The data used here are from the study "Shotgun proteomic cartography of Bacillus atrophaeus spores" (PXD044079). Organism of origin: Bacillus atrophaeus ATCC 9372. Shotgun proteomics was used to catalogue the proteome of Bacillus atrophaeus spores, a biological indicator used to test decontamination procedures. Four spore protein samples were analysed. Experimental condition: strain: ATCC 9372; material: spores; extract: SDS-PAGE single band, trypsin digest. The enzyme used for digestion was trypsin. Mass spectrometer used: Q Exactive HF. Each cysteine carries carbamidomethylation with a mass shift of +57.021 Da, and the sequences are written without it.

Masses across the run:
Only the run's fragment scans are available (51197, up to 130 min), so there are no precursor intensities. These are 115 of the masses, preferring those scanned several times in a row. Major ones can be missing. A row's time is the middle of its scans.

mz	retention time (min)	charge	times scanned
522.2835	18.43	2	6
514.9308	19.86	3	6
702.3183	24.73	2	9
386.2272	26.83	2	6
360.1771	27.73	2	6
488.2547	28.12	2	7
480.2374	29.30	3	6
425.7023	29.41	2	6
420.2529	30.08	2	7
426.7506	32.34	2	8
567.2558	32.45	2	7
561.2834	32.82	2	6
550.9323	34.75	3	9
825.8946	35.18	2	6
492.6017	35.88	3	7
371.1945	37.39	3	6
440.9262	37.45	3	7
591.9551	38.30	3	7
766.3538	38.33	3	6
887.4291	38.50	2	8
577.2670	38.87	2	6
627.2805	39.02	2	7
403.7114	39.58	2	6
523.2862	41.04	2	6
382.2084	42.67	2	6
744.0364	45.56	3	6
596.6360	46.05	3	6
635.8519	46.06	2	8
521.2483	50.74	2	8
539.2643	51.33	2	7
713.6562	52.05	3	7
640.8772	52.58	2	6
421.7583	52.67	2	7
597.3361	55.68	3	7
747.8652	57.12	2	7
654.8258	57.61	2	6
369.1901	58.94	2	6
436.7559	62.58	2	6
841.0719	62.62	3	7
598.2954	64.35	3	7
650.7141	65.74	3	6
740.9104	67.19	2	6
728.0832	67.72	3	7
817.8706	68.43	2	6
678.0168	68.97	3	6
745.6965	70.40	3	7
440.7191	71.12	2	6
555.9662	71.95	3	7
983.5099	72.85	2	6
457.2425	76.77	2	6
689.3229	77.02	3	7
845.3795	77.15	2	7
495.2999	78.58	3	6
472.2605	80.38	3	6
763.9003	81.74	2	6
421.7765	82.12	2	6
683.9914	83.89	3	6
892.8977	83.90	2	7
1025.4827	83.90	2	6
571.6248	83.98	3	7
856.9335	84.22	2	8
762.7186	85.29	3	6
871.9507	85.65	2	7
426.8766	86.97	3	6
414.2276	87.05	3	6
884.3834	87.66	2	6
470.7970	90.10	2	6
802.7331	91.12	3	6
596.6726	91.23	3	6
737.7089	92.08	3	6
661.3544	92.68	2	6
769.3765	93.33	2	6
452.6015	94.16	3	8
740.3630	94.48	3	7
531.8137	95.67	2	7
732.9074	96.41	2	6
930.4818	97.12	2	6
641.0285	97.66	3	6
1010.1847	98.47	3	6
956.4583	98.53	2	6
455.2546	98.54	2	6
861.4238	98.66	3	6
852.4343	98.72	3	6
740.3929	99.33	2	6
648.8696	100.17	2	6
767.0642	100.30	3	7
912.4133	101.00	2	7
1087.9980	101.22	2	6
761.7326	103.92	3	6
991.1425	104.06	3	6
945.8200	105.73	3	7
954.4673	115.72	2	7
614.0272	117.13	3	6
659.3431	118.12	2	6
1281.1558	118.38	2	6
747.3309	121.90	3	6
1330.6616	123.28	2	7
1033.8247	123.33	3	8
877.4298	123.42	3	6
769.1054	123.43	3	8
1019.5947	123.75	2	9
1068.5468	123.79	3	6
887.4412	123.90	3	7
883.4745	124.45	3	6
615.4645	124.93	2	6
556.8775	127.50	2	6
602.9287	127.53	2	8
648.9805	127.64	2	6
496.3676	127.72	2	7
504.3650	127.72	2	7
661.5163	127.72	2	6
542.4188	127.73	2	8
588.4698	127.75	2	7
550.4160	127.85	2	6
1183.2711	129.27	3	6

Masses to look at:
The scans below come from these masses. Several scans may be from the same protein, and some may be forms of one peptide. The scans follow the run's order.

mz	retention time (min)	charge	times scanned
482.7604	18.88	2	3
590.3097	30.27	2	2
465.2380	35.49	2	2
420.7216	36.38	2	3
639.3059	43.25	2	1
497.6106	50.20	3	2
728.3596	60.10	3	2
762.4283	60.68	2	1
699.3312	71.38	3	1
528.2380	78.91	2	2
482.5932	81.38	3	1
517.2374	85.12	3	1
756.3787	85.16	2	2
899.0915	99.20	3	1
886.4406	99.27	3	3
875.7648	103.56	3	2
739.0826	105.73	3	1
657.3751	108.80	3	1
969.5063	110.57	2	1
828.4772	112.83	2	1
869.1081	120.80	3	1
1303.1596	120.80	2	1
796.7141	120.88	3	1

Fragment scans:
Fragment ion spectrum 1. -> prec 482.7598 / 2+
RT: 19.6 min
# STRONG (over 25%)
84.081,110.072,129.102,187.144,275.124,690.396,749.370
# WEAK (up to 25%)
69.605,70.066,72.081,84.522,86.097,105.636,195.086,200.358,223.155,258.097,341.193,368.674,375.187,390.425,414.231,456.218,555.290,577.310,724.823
Likeliest peptide: HHIMLSAR 90%
From: GTPase HflX (hflX, A0ABN3Z9Y5)
Ion assignments: 86.10 (imm(L/I)) | 110.07 (imm(H)) | 275.12 (b2) | 414.23 (y7(2+)) | 577.31 (y5) | 690.40 (y6)

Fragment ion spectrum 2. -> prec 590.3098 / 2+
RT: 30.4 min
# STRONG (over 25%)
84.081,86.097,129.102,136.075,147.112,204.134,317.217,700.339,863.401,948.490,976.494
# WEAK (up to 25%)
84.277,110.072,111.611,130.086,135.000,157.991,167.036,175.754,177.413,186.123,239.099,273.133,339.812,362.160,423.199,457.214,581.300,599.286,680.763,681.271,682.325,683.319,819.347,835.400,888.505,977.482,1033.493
Likeliest peptide: NRADAATYIGK 99%
From: GTPase HflX (hflX, A0ABN3Z9Y5)
Ion assignments: 84.08 (imm(K-NH3)) | 86.10 (imm(L/I)) | 129.10 (y1-H2O) | 130.09 (y1-NH3) | 136.08 (imm(Y)) | 147.11 (y1) | 186.12 (y2-H2O) | 204.13 (y2) | 317.22 (y3) | 423.20 (b8-H2O(2+)) | 457.21 (b4) | 581.30 (p-H2O(2+)) | 599.29 (b6) | 682.33 (b7-H2O) | 683.32 (b7-NH3) | 700.34 (b7) | 835.40 (a8) | 863.40 (b8) | 948.49 (a9) | 976.49 (b9) | 1033.49 (b10)

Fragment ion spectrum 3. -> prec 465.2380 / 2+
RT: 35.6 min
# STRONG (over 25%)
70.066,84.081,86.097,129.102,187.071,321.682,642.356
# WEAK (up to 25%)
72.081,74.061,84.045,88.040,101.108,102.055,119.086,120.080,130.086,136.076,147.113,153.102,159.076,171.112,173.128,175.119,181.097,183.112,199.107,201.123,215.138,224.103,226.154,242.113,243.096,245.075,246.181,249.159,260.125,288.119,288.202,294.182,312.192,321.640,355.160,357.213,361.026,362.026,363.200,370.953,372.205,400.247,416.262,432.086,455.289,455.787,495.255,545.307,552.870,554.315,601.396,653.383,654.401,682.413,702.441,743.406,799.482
Likeliest peptide: DATPEQLR 99%
From: Component of the inner spore coat (BATR1942_01040, A0ABM5LTI7)
Ion assignments: 70.07 (imm(P)) | 74.06 (imm(T)) | 84.05 (imm(E-H2O)) | 86.10 (imm(L/I)) | 88.04 (a1) | 102.06 (imm(E)) | 159.08 (a2) | 171.11 (internal TP-CO) | 175.12 (y1) | 181.10 (internal TP-H2O) | 187.07 (b2) | 199.11 (internal TP) | 260.13 (a3) | 288.12 (b3) | 288.20 (y2) | 321.68 (y5(2+)) | 355.16 (internal PEQ) | 363.20 (y6-H2O(2+)) | 372.21 (y6(2+)) | 416.26 (y3) | 545.31 (y4) | 642.36 (y5) | 743.41 (y6)

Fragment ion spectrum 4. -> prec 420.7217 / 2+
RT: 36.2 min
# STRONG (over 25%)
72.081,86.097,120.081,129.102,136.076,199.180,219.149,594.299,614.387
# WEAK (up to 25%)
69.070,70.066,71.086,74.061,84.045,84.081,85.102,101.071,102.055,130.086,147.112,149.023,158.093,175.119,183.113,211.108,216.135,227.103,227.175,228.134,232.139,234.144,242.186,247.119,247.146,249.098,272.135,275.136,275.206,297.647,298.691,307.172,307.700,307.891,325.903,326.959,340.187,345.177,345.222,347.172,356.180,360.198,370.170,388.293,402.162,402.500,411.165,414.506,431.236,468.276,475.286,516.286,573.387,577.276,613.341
Likeliest peptide: FVYAANR 95%
From: 6-phosphogluconolactonase (BATR1942_04190, A0ABN3Z899)
Ion assignments: 72.08 (imm(V)) | 120.08 (imm(F)) | 136.08 (imm(Y)) | 158.09 (y1-NH3) | 175.12 (y1) | 219.15 (a2) | 247.15 (b2) | 272.14 (y2-NH3) | 360.20 (y3) | 431.24 (y4) | 577.28 (y5-NH3) | 594.30 (y5)

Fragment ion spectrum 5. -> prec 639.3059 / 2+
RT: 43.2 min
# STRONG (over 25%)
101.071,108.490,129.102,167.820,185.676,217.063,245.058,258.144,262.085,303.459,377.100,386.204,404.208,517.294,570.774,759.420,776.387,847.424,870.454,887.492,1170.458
Likeliest peptide: M[Oxidation]NEQELIQEK 99%
From: GTPase HflX (hflX, A0ABN3Z9Y5)
Ion assignments: 101.07 (imm(Q)) | 129.10 (y1-H2O) | 245.06 (b2-NH3) | 258.14 (y2-H2O) | 262.09 (b2) | 386.20 (y3-H2O) | 404.21 (y3) | 517.29 (y4) | 759.42 (y6) | 870.45 (y7-NH3) | 887.49 (y7)

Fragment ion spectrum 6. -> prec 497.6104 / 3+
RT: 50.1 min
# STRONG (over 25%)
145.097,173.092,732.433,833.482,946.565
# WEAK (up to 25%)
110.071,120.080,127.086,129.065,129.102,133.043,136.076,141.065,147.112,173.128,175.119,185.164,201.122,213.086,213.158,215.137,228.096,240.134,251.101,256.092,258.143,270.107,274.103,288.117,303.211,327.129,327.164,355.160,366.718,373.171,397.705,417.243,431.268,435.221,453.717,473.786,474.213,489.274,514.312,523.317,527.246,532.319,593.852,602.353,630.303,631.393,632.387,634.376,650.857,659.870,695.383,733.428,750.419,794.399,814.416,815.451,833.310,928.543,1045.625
Likeliest peptide: TADGTVLTTVTQKR 99%
From: GTPase HflX (hflX, A0ABN3Z9Y5)
Ion assignments: 145.10 (a2) | 173.09 (b2) | 173.13 (internal TV-CO) | 175.12 (y1) | 185.16 (internal VL-CO) | 201.12 (internal TV) | 213.16 (internal VL) | 215.14 (internal LT) | 240.13 (internal GTV-H2O) | 256.09 (internal DGT-H2O) | 258.14 (internal GTV) | 270.11 (b3-H2O) | 274.10 (internal DGT) | 288.12 (b3) | 303.21 (y2) | 327.13 (b4-H2O) | 366.72 (y6(2+)) | 373.17 (internal DGTV) | 417.24 (y7(2+)) | 431.27 (y3) | 473.79 (y8(2+)) | 514.31 (y4-H2O) | 523.32 (y9(2+)) | 527.25 (b6-H2O) | 532.32 (y4) | 593.85 (y11-NH3(2+)) | 602.35 (y11(2+)) | 631.39 (y5) | 650.86 (y12-H2O(2+)) | 659.87 (y12(2+)) | 695.38 (y13(2+)) | 732.43 (y6) | 833.48 (y7) | 928.54 (y8-H2O) | 946.57 (y8) | 1045.63 (y9)

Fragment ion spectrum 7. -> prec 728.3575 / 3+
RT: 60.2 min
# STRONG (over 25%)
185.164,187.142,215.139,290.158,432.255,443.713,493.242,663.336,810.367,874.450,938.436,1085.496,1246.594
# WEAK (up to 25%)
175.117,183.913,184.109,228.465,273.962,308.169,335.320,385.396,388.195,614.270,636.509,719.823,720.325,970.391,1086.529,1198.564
Likeliest peptide: GIHPESHQVIFQDVNSGYR 90%
From: Large ribosomal subunit protein bL31B (rpmE2, A0ABM5M075)
Ion assignments: 175.12 (y1) | 290.16 (b3-H2O) | 308.17 (b3) | 443.71 (b8(2+)) | 493.24 (b9(2+)) | 810.37 (y7) | 938.44 (y8) | 1085.50 (y9) | 1198.56 (y10)

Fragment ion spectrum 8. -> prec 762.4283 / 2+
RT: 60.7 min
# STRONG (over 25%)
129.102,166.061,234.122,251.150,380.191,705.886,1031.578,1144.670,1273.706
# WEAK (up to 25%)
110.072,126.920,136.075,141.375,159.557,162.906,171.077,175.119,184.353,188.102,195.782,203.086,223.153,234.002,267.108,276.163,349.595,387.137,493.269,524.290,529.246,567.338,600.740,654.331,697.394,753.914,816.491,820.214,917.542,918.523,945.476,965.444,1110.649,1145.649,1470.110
Likeliest peptide: IHEINTQLTVVTR 99%
From: GTPase HflX (hflX, A0ABN3Z9Y5)
Ion assignments: 110.07 (imm(H)) | 175.12 (y1) | 223.15 (a2) | 251.15 (b2) | 267.11 (internal HE) | 276.16 (y2) | 380.19 (b3) | 493.27 (b4) | 705.89 (y12(2+)) | 753.91 (p-NH3(2+)) | 816.49 (y7) | 917.54 (y8) | 1031.58 (y9) | 1144.67 (y10) | 1273.71 (y11)

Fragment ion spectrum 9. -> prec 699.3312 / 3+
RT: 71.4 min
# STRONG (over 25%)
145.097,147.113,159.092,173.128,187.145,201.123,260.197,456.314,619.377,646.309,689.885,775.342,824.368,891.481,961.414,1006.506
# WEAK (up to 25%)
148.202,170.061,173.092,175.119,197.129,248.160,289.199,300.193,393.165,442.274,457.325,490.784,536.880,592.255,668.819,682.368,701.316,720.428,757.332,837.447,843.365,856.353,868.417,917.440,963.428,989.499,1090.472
Likeliest peptide: KSEETAEWEDGNTYPVIK 99%
From: Large ribosomal subunit protein bL31B (rpmE2, A0ABM5M075)
Ion assignments: 147.11 (y1) | 159.09 (imm(W)) | 173.09 (b3(2+)) | 197.13 (internal PV) | 260.20 (y2) | 456.31 (y4) | 619.38 (y5) | 646.31 (b6) | 720.43 (y6) | 757.33 (b7-H2O) | 775.34 (b7) | 891.48 (y8) | 961.41 (b8) | 989.50 (y9-NH3) | 1006.51 (y9) | 1090.47 (b9)

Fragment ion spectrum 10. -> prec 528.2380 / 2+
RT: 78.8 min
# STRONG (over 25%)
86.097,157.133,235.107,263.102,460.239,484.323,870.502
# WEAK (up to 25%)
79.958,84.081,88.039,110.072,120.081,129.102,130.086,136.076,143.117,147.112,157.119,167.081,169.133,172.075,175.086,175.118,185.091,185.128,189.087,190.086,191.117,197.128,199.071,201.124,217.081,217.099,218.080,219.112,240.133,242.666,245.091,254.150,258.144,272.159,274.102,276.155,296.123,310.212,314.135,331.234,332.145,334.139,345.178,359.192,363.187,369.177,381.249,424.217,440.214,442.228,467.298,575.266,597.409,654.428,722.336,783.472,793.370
Likeliest peptide: DFAFDPSEK 99%
From: 6-phosphogluconolactonase (BATR1942_04190, A0ABN3Z899)
Ion assignments: 84.08 (imm(K-NH3)) | 88.04 (a1) | 120.08 (imm(F)) | 129.10 (y1-H2O) | 130.09 (y1-NH3) | 147.11 (y1) | 167.08 (internal PS-H2O) | 185.09 (internal PS) | 189.09 (internal SE-CO) | 191.12 (internal FA-CO) | 199.07 (internal SE-H2O) | 217.08 (internal SE) | 219.11 (internal FA) | 235.11 (a2) | 245.09 (b2-H2O) | 258.14 (y2-H2O) | 263.10 (b2) | 276.16 (y2) | 296.12 (internal PSE-H2O) | 314.14 (internal PSE) | 334.14 (b3) | 345.18 (y3-H2O) | 363.19 (y3) | 442.23 (y4-H2O) | 460.24 (y4) | 575.27 (y5) | 722.34 (y6) | 793.37 (y7)
Probably co-isolated: ALSEGIPVIR [z=2] - 175.12 (y1) | 185.13 (b2) | 272.16 (b3) | 484.32 (y4) | 597.41 (y5) | 654.43 (y6) | 783.47 (y7) | 870.50 (y8)

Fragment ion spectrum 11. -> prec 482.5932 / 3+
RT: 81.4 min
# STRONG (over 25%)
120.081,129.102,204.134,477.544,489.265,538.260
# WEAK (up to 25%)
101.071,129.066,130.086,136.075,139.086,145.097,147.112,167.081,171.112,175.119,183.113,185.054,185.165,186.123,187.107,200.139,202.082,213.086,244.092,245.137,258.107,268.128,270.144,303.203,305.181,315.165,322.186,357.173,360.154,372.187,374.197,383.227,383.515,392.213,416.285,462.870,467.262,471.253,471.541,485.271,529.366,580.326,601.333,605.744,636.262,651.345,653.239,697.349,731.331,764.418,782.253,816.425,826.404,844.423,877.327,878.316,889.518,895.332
Likeliest peptide: DQKLPDFIPSTGK 99%
From: GTPase HflX (hflX, A0ABN3Z9Y5)
Ion assignments: 101.07 (imm(Q)) | 120.08 (imm(F)) | 129.10 (y1-H2O) | 130.09 (y1-NH3) | 147.11 (y1) | 186.12 (y2-H2O) | 187.11 (y2-NH3) | 204.13 (y2) | 213.09 (internal PD) | 244.09 (b2) | 245.14 (y5(2+)) | 305.18 (y3) | 360.15 (internal PDF) | 372.19 (b3) | 392.21 (y4) | 467.26 (b4-H2O) | 471.25 (y5-H2O) | 485.27 (b4) | 489.27 (y5) | 697.35 (b6) | 816.43 (a7) | 826.40 (b7-H2O) | 844.42 (b7)

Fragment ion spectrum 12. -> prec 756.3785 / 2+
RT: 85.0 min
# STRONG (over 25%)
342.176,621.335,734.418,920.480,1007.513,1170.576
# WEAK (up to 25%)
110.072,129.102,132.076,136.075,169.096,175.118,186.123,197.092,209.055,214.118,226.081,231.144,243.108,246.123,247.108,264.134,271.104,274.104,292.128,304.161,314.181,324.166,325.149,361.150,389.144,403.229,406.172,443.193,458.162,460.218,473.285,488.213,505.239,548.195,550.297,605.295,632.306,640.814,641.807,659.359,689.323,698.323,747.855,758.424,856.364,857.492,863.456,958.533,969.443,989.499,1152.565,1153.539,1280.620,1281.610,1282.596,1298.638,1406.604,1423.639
Likeliest peptide: VNQYSGELAFVER 99%
From: 6-phosphogluconolactonase (BATR1942_04190, A0ABN3Z899)
Ion assignments: 136.08 (imm(Y)) | 175.12 (y1) | 186.12 (a2) | 197.09 (b2-NH3) | 214.12 (b2) | 243.11 (internal NQ) | 264.13 (internal QY-CO) | 274.10 (internal SGE) | 292.13 (internal QY) | 304.16 (y2) | 314.18 (a3) | 324.17 (b3-H2O) | 325.15 (b3-NH3) | 342.18 (b3) | 403.23 (y3) | 406.17 (internal NQY) | 488.21 (b4-NH3) | 505.24 (b4) | 550.30 (y4) | 621.34 (y5) | 640.81 (y11-H2O(2+)) | 698.32 (y12-NH3(2+)) | 734.42 (y6) | 863.46 (y7) | 920.48 (y8) | 989.50 (y9-H2O) | 1007.51 (y9) | 1152.57 (y10-H2O) | 1153.54 (y10-NH3) | 1170.58 (y10) | 1280.62 (y11-H2O) | 1281.61 (y11-NH3) | 1298.64 (y11)

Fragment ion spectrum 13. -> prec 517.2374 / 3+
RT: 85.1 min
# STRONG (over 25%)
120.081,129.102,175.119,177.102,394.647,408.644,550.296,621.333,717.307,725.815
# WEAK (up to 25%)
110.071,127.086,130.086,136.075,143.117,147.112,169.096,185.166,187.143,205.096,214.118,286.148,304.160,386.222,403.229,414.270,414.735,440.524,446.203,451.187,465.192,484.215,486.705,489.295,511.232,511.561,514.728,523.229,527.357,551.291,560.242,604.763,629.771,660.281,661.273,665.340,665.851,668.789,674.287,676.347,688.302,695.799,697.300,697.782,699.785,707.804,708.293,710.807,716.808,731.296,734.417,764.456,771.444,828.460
Against scan 12, this peptide measures about 37.95 Da heavier. The peaks in common include scan 12's b2, y1, y2, y3, y4, y5 and y6.
Likeliest peptide: VNQYSGELAFVER, carrying a calcium ion in place of two protons (+37.947 Da) at an undetermined site 90%
From: 6-phosphogluconolactonase (BATR1942_04190, A0ABN3Z899)
Ion assignments: 120.08 (imm(F)) | 136.08 (imm(Y)) | 175.12 (y1) | 214.12 (b2) | 286.15 (y2-H2O) | 304.16 (y2) | 403.23 (y3) | 484.22 (y12(3+)) | 511.23 (p-H2O(3+)) | 511.56 (p-NH3(3+)) | 523.23 (y9(2+)) | 550.30 (y4) | 604.76 (y10(2+)) | 621.33 (y5) | 660.28 (y11-NH3(2+)) | 668.79 (y11(2+)) | 716.81 (y12-H2O(2+)) | 717.31 (y12-NH3(2+)) | 725.82 (y12(2+)) | 734.42 (y6)

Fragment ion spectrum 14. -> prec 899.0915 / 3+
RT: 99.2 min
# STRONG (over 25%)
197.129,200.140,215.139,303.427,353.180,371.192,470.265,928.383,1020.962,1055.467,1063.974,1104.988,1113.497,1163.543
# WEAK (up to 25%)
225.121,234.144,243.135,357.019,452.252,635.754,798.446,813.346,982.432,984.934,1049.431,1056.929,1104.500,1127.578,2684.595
Likeliest peptide: EIQVVSALPDDFTDNSQGSAIHVSK, carrying a potassium ion in place of a proton (+37.956 Da) at an undetermined site 40%
From: 6-phosphogluconolactonase (BATR1942_04190, A0ABN3Z899), if the peptide is right
Ion assignments: 215.14 (a2) | 225.12 (b2-H2O) | 234.14 (y2) | 243.14 (b2) | 353.18 (b3-H2O) | 371.19 (b3) | 452.25 (b4-H2O) | 470.27 (b4) | 798.45 (y8) | 928.38 (y17(2+)) | 984.93 (y18(2+)) | 1055.47 (y20-NH3(2+)) | 1063.97 (y20(2+)) | 1104.50 (y21-H2O(2+)) | 1104.99 (y21-NH3(2+)) | 1113.50 (y21(2+)) | 1127.58 (y11)

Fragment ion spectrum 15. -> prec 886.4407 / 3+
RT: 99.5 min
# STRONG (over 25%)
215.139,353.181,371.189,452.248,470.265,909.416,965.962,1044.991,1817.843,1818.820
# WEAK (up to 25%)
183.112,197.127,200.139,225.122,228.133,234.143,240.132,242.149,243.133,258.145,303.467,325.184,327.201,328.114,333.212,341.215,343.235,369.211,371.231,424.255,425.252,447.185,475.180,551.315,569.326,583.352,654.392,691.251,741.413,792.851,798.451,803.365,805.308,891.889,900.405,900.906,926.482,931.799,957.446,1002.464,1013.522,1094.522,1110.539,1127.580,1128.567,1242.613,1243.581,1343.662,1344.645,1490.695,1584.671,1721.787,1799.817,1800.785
Likeliest peptide: EIQVVSALPDDFTDNSQGSAIHVSK 99%
From: 6-phosphogluconolactonase (BATR1942_04190, A0ABN3Z899)
Ion assignments: 200.14 (internal QV-CO) | 215.14 (a2) | 225.12 (b2-H2O) | 228.13 (internal QV) | 234.14 (y2) | 240.13 (internal VSA-H2O) | 242.15 (internal IQ) | 243.13 (b2) | 258.15 (internal VSA) | 327.20 (internal QVV) | 328.11 (internal PDD) | 333.21 (y3) | 341.22 (internal IQV) | 353.18 (b3-H2O) | 369.21 (internal SALP) | 371.19 (b3) | 452.25 (b4-H2O) | 470.27 (b4) | 475.18 (internal PDDF) | 551.32 (b5-H2O) | 569.33 (b5) | 583.35 (y5) | 654.39 (y6) | 691.25 (internal PDDFTD) | 741.41 (y7) | 798.45 (y8) | 803.37 (y15(2+)) | 900.41 (y17-H2O(2+)) | 900.91 (y17-NH3(2+)) | 909.42 (y17(2+)) | 957.45 (y18-NH3(2+)) | 965.96 (y18(2+)) | 1013.52 (y10) | 1044.99 (y20(2+)) | 1094.52 (y21(2+)) | 1110.54 (y11-NH3) | 1127.58 (y11) | 1242.61 (y12) | 1343.66 (y13) | 1490.70 (y14) | 1799.82 (y17-H2O) | 1800.79 (y17-NH3) | 1817.84 (y17)

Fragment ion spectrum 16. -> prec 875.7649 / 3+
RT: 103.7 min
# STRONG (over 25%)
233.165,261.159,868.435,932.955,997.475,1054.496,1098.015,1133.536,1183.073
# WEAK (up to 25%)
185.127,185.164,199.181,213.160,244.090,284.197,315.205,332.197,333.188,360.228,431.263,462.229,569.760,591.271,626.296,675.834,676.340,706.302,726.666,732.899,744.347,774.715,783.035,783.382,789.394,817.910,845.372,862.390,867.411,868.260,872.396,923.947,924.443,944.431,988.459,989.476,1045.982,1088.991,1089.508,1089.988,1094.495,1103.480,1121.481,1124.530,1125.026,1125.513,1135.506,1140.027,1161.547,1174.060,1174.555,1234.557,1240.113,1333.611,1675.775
Likeliest peptide: FLVASNEETGNLVLFERDEETGR 99%
From: 6-phosphogluconolactonase (BATR1942_04190, A0ABN3Z899)
Ion assignments: 185.16 (internal LV-CO) | 213.16 (internal LV) | 233.17 (a2) | 244.09 (internal NE) | 261.16 (b2) | 284.20 (internal LVA) | 333.19 (y3) | 360.23 (b3) | 431.26 (b4) | 462.23 (y4) | 569.76 (y9(2+)) | 591.27 (y5) | 626.30 (y10(2+)) | 675.83 (y11(2+)) | 676.34 (y11(2+) M+1) | 706.30 (y6) | 744.35 (b7-NH3) | 789.39 (y13(2+)) | 817.91 (y14(2+)) | 845.37 (y7-NH3) | 862.39 (y7) | 868.44 (y15(2+)) | 923.95 (y16-H2O(2+)) | 924.44 (y16-NH3(2+)) | 932.96 (y16(2+)) | 988.46 (y17-H2O(2+)) | 997.48 (y17(2+)) | 1045.98 (y18-NH3(2+)) | 1054.50 (y18(2+)) | 1089.51 (y19-NH3(2+)) | 1098.02 (y19(2+)) | 1121.48 (y9-NH3) | 1124.53 (y20-H2O(2+)) | 1125.03 (y20-NH3(2+)) | 1133.54 (y20(2+)) | 1174.06 (y21-H2O(2+)) | 1174.56 (y21-NH3(2+)) | 1183.07 (y21(2+)) | 1234.56 (y10-NH3)

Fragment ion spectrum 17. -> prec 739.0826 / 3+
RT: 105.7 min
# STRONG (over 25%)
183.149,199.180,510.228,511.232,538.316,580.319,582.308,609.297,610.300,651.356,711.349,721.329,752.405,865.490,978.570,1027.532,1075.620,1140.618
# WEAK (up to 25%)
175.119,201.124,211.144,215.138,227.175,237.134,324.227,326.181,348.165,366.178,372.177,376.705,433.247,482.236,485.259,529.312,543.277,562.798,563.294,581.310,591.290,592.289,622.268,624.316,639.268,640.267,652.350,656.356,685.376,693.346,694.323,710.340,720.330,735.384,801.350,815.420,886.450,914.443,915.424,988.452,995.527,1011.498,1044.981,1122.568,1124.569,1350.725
Likeliest peptide: LLEELKADDIPILTAYNKR 99%
From: GTPase HflX (hflX, A0ABN3Z9Y5)
Ion assignments: 175.12 (y1) | 183.15 (internal IP-CO) | 199.18 (a2) | 211.14 (internal IP) | 215.14 (internal LT) | 227.18 (b2) | 324.23 (internal IPI) | 326.18 (y5(2+)) | 372.18 (internal LEE) | 376.71 (y6(2+)) | 433.25 (y7(2+)) | 485.26 (b4) | 529.31 (y9-H2O(2+)) | 538.32 (y9(2+)) | 563.29 (y4-NH3) | 580.32 (y4) | 651.36 (y5) | 735.38 (y6-NH3) | 752.41 (y6) | 865.49 (y7) | 978.57 (y8) | 1027.53 (b9) | 1075.62 (y9) | 1140.62 (b10)

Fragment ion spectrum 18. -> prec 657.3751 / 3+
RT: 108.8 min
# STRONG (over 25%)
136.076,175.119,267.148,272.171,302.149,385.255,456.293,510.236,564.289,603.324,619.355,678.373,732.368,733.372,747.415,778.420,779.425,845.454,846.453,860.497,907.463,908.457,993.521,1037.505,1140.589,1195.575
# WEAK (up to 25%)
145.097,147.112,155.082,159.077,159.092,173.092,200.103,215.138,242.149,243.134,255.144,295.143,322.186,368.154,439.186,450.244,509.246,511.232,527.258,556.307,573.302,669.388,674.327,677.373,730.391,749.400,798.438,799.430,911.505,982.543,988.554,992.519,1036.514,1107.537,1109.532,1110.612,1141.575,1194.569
Likeliest peptide: EGKLQIELAQLQYALPR 99%
From: GTPase HflX (hflX, A0ABN3Z9Y5)
Ion assignments: 136.08 (imm(Y)) | 159.08 (a2) | 175.12 (y1) | 255.14 (y2-NH3) | 272.17 (y2) | 385.26 (y3) | 456.29 (y4) | 556.31 (b5) | 619.36 (y5) | 669.39 (b6) | 730.39 (y6-NH3) | 747.42 (y6) | 749.40 (b13-NH3(2+)) | 798.44 (b7) | 860.50 (y7) | 988.55 (y8) | 1110.61 (b10)

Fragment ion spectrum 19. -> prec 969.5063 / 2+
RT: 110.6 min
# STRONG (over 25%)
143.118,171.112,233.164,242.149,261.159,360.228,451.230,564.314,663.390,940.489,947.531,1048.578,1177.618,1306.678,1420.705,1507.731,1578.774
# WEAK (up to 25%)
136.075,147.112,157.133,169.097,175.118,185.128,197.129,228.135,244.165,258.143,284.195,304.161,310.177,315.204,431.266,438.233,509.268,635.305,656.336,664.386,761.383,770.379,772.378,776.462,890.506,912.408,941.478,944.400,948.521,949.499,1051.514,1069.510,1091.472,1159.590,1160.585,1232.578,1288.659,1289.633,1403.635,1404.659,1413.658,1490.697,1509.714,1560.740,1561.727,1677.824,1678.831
Compared with scan 16, this peptide measures about 687.27 Da lighter. Shared peaks include scan 16's b2, b3 and b4. Shifted by that mass: that scan's y7 to 175.12 (y1 here).
Likeliest peptide: FLVASNEETGNLVLFER 99%
From: 6-phosphogluconolactonase (BATR1942_04190, A0ABN3Z899)
Ion assignments: 143.12 (internal VA-CO) | 171.11 (internal VA) | 175.12 (y1) | 228.14 (internal NL) | 233.16 (a2) | 258.14 (internal VAS) | 261.16 (b2) | 284.20 (internal LVA) | 304.16 (y2) | 360.23 (b3) | 431.27 (b4) | 451.23 (y3) | 564.31 (y4) | 663.39 (y5) | 761.38 (b7) | 776.46 (y6) | 890.51 (y7) | 947.53 (y8) | 1048.58 (y9) | 1160.59 (y10-NH3) | 1177.62 (y10) | 1288.66 (y11-H2O) | 1289.63 (y11-NH3) | 1306.68 (y11) | 1420.71 (y12) | 1490.70 (y13-NH3) | 1507.73 (y13) | 1578.77 (y14) | 1677.82 (y15) | 1678.83 (y15 M+1)

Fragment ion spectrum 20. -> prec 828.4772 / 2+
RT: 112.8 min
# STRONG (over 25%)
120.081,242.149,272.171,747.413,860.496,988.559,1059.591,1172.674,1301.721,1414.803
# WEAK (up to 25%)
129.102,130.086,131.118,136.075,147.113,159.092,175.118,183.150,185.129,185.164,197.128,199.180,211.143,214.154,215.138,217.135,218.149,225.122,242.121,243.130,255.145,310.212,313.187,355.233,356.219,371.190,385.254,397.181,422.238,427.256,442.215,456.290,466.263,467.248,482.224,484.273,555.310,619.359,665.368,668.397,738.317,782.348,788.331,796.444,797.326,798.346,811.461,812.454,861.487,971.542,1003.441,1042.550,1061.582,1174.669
Against scan 18, the neutral mass is about 314.16 Da lighter. Recurring here: that scan's y1, y2, y3, y4, y5, y6, y7 and y8. Moved by the same mass: scan 18's b5 to 242.15 (b2 here), b6 to 355.23 (b3 here), b7 to 484.27 (b4 here).
Likeliest peptide: LQIELAQLQYALPR 99%
From: GTPase HflX (hflX, A0ABN3Z9Y5)
Ion assignments: 136.08 (imm(Y)) | 175.12 (y1) | 183.15 (internal LP-CO) | 185.13 (internal LA) | 211.14 (internal LP) | 214.15 (a2) | 225.12 (b2-NH3) | 242.15 (b2) | 255.15 (y2-NH3) | 272.17 (y2) | 313.19 (internal LAQ) | 355.23 (b3) | 356.22 (internal IEL) | 371.19 (internal QIE) | 385.25 (y3) | 422.24 (y7-NH3(2+)) | 427.26 (internal IELA) | 456.29 (y4) | 466.26 (b4-H2O) | 467.25 (b4-NH3) | 484.27 (b4) | 619.36 (y5) | 668.40 (b6) | 747.41 (y6) | 860.50 (y7) | 988.56 (y8) | 1059.59 (y9) | 1172.67 (y10) | 1301.72 (y11) | 1414.80 (y12)

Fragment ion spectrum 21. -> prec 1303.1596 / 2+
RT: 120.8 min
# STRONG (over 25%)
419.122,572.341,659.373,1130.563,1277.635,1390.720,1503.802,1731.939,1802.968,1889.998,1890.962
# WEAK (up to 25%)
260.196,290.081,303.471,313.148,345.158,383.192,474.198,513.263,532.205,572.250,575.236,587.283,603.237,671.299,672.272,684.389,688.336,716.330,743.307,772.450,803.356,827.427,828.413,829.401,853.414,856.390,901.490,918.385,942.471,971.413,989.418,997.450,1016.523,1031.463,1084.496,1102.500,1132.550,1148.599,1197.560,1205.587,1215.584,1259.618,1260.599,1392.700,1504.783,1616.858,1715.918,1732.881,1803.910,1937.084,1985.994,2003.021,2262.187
Likeliest peptide: ALCEELSADLLIFNDELSPSQLK 99%
From: GTPase HflX (hflX, A0ABN3Z9Y5)
Ion assignments: 260.20 (y2) | 290.08 (internal CE) | 313.15 (internal PSQ) | 345.16 (b3) | 419.12 (internal CEE) | 474.20 (b4) | 532.21 (internal LCEE) | 572.34 (y5) | 603.24 (b5) | 659.37 (y6) | 688.34 (a6) | 716.33 (b6) | 772.45 (y7) | 803.36 (b7) | 856.39 (b8-H2O) | 901.49 (y8) | 971.41 (b9-H2O) | 989.42 (b9) | 1016.52 (y9) | 1084.50 (b10-H2O) | 1102.50 (b10) | 1130.56 (y10) | 1197.56 (b11-H2O) | 1215.58 (b11) | 1259.62 (y11-H2O) | 1260.60 (y11-NH3) | 1277.64 (y11) | 1390.72 (y12) | 1503.80 (y13) | 1616.86 (y14) | 1731.94 (y15) | 1802.97 (y16) | 1890.00 (y17)

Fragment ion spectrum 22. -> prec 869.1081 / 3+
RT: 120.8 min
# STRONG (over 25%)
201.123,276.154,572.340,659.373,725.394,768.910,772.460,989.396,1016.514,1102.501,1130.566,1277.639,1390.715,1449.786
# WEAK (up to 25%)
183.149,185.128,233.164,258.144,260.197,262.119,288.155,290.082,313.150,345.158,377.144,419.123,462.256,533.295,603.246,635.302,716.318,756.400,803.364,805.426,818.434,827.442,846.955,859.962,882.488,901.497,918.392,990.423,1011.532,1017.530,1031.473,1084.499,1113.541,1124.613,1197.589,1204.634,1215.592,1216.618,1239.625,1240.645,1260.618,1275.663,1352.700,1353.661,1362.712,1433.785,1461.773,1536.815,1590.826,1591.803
Same neutral mass as scan 21, in a different charge state and at about the same time. Shared peaks include scan 21's y5, y6, y7, y8, y9, y10, y11 and y12.
Likeliest peptide: ALCEELSADLLIFNDELSPSQLK 99%
From: GTPase HflX (hflX, A0ABN3Z9Y5)
Ion assignments: 185.13 (b2) | 260.20 (y2) | 313.15 (internal PSQ) | 345.16 (b3) | 377.14 (internal FND) | 419.12 (internal CEE) | 572.34 (y5) | 603.25 (b5) | 659.37 (y6) | 716.32 (b6) | 772.46 (y7) | 803.36 (b7) | 901.50 (y8) | 1016.51 (y9) | 1084.50 (b10-H2O) | 1102.50 (b10) | 1113.54 (y10-NH3) | 1130.57 (y10) | 1197.59 (b11-H2O) | 1215.59 (b11) | 1260.62 (y11-NH3) | 1277.64 (y11) | 1390.72 (y12)

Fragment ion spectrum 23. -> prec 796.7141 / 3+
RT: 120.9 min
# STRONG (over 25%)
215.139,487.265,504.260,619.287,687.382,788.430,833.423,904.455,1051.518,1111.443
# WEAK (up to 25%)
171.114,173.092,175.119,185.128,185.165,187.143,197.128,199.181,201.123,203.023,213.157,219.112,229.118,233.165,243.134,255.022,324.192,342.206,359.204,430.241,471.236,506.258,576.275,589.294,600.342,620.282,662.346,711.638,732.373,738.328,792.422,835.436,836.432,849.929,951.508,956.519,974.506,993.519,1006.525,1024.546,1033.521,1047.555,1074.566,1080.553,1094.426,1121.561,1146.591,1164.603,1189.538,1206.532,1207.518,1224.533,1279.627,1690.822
Likeliest peptide: LTSADSYEEDLLFATLDPMTR 99%
From: GTPase HflX (hflX, A0ABN3Z9Y5)
Ion assignments: 173.09 (internal AT) | 175.12 (y1) | 187.14 (a2) | 197.13 (b2-H2O) | 201.12 (internal DL-CO) | 215.14 (b2) | 219.11 (internal FA) | 229.12 (internal DL) | 504.26 (y4) | 619.29 (y5) | 732.37 (y6) | 738.33 (b7) | 833.42 (y7) | 904.46 (y8) | 1033.52 (y9-H2O) | 1051.52 (y9) | 1111.44 (b10) | 1146.59 (y10-H2O) | 1164.60 (y10) | 1224.53 (b11)

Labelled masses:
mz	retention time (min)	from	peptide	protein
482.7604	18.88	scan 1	HHIMLSAR	hflX
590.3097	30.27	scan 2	NRADAATYIGK	hflX
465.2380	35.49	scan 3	DATPEQLR	Component of the inner spore coat (A0ABM5LTI7)
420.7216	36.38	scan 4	FVYAANR	6-phosphogluconolactonase (A0ABN3Z899)
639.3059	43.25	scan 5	M[Oxidation]NEQELIQEK	hflX
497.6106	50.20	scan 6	TADGTVLTTVTQKR	hflX
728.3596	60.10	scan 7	GIHPESHQVIFQDVNSGYR	rpmE2
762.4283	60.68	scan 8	IHEINTQLTVVTR	hflX
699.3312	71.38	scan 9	KSEETAEWEDGNTYPVIK	rpmE2
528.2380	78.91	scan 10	DFAFDPSEK	6-phosphogluconolactonase (A0ABN3Z899)
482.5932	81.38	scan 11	DQKLPDFIPSTGK	hflX
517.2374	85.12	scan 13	VNQYSGELAFVER + a calcium ion in place of two protons (+37.947 Da) (site open)	6-phosphogluconolactonase (A0ABN3Z899)
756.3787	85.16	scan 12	VNQYSGELAFVER	6-phosphogluconolactonase (A0ABN3Z899)
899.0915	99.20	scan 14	EIQVVSALPDDFTDNSQGSAIHVSK and a potassium ion in place of a proton (+37.956 Da), position not fixed by the fragments (only a guess)	6-phosphogluconolactonase (A0ABN3Z899), if the peptide is right
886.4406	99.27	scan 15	EIQVVSALPDDFTDNSQGSAIHVSK	6-phosphogluconolactonase (A0ABN3Z899)
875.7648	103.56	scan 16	FLVASNEETGNLVLFERDEETGR	6-phosphogluconolactonase (A0ABN3Z899)
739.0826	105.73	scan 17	LLEELKADDIPILTAYNKR	hflX
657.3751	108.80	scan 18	EGKLQIELAQLQYALPR	hflX
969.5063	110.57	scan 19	FLVASNEETGNLVLFER	6-phosphogluconolactonase (A0ABN3Z899)
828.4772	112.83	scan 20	LQIELAQLQYALPR	hflX
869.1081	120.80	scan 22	ALCEELSADLLIFNDELSPSQLK	hflX
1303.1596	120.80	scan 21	ALCEELSADLLIFNDELSPSQLK	hflX
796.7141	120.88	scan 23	LTSADSYEEDLLFATLDPMTR	hflX

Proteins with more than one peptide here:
- Scans 1, 2, 5, 6, 8, 11, 17, 18, 20, 21, 22 and 23: 11 peptides of GTPase HflX (hflX, A0ABN3Z9Y5). These scans cover residues 1-10, 39-63, 71-93, 122-138, 174-186, 220-240 and 304-343 of its 420 residues.
- Scans 4, 10, 12, 13, 15, 16 and 19: 6 peptides of 6-phosphogluconolactonase (BATR1942_04190, A0ABN3Z899). These scans cover residues 230-254, 258-264, 274-286 and 296-327 of its 349 residues. Scan 14 may belong here too.
- Scans 7 and 9: 2 peptides of Large ribosomal subunit protein bL31B (rpmE2, A0ABM5M075). These scans cover residues 4-22 and 30-47 of its 82 residues.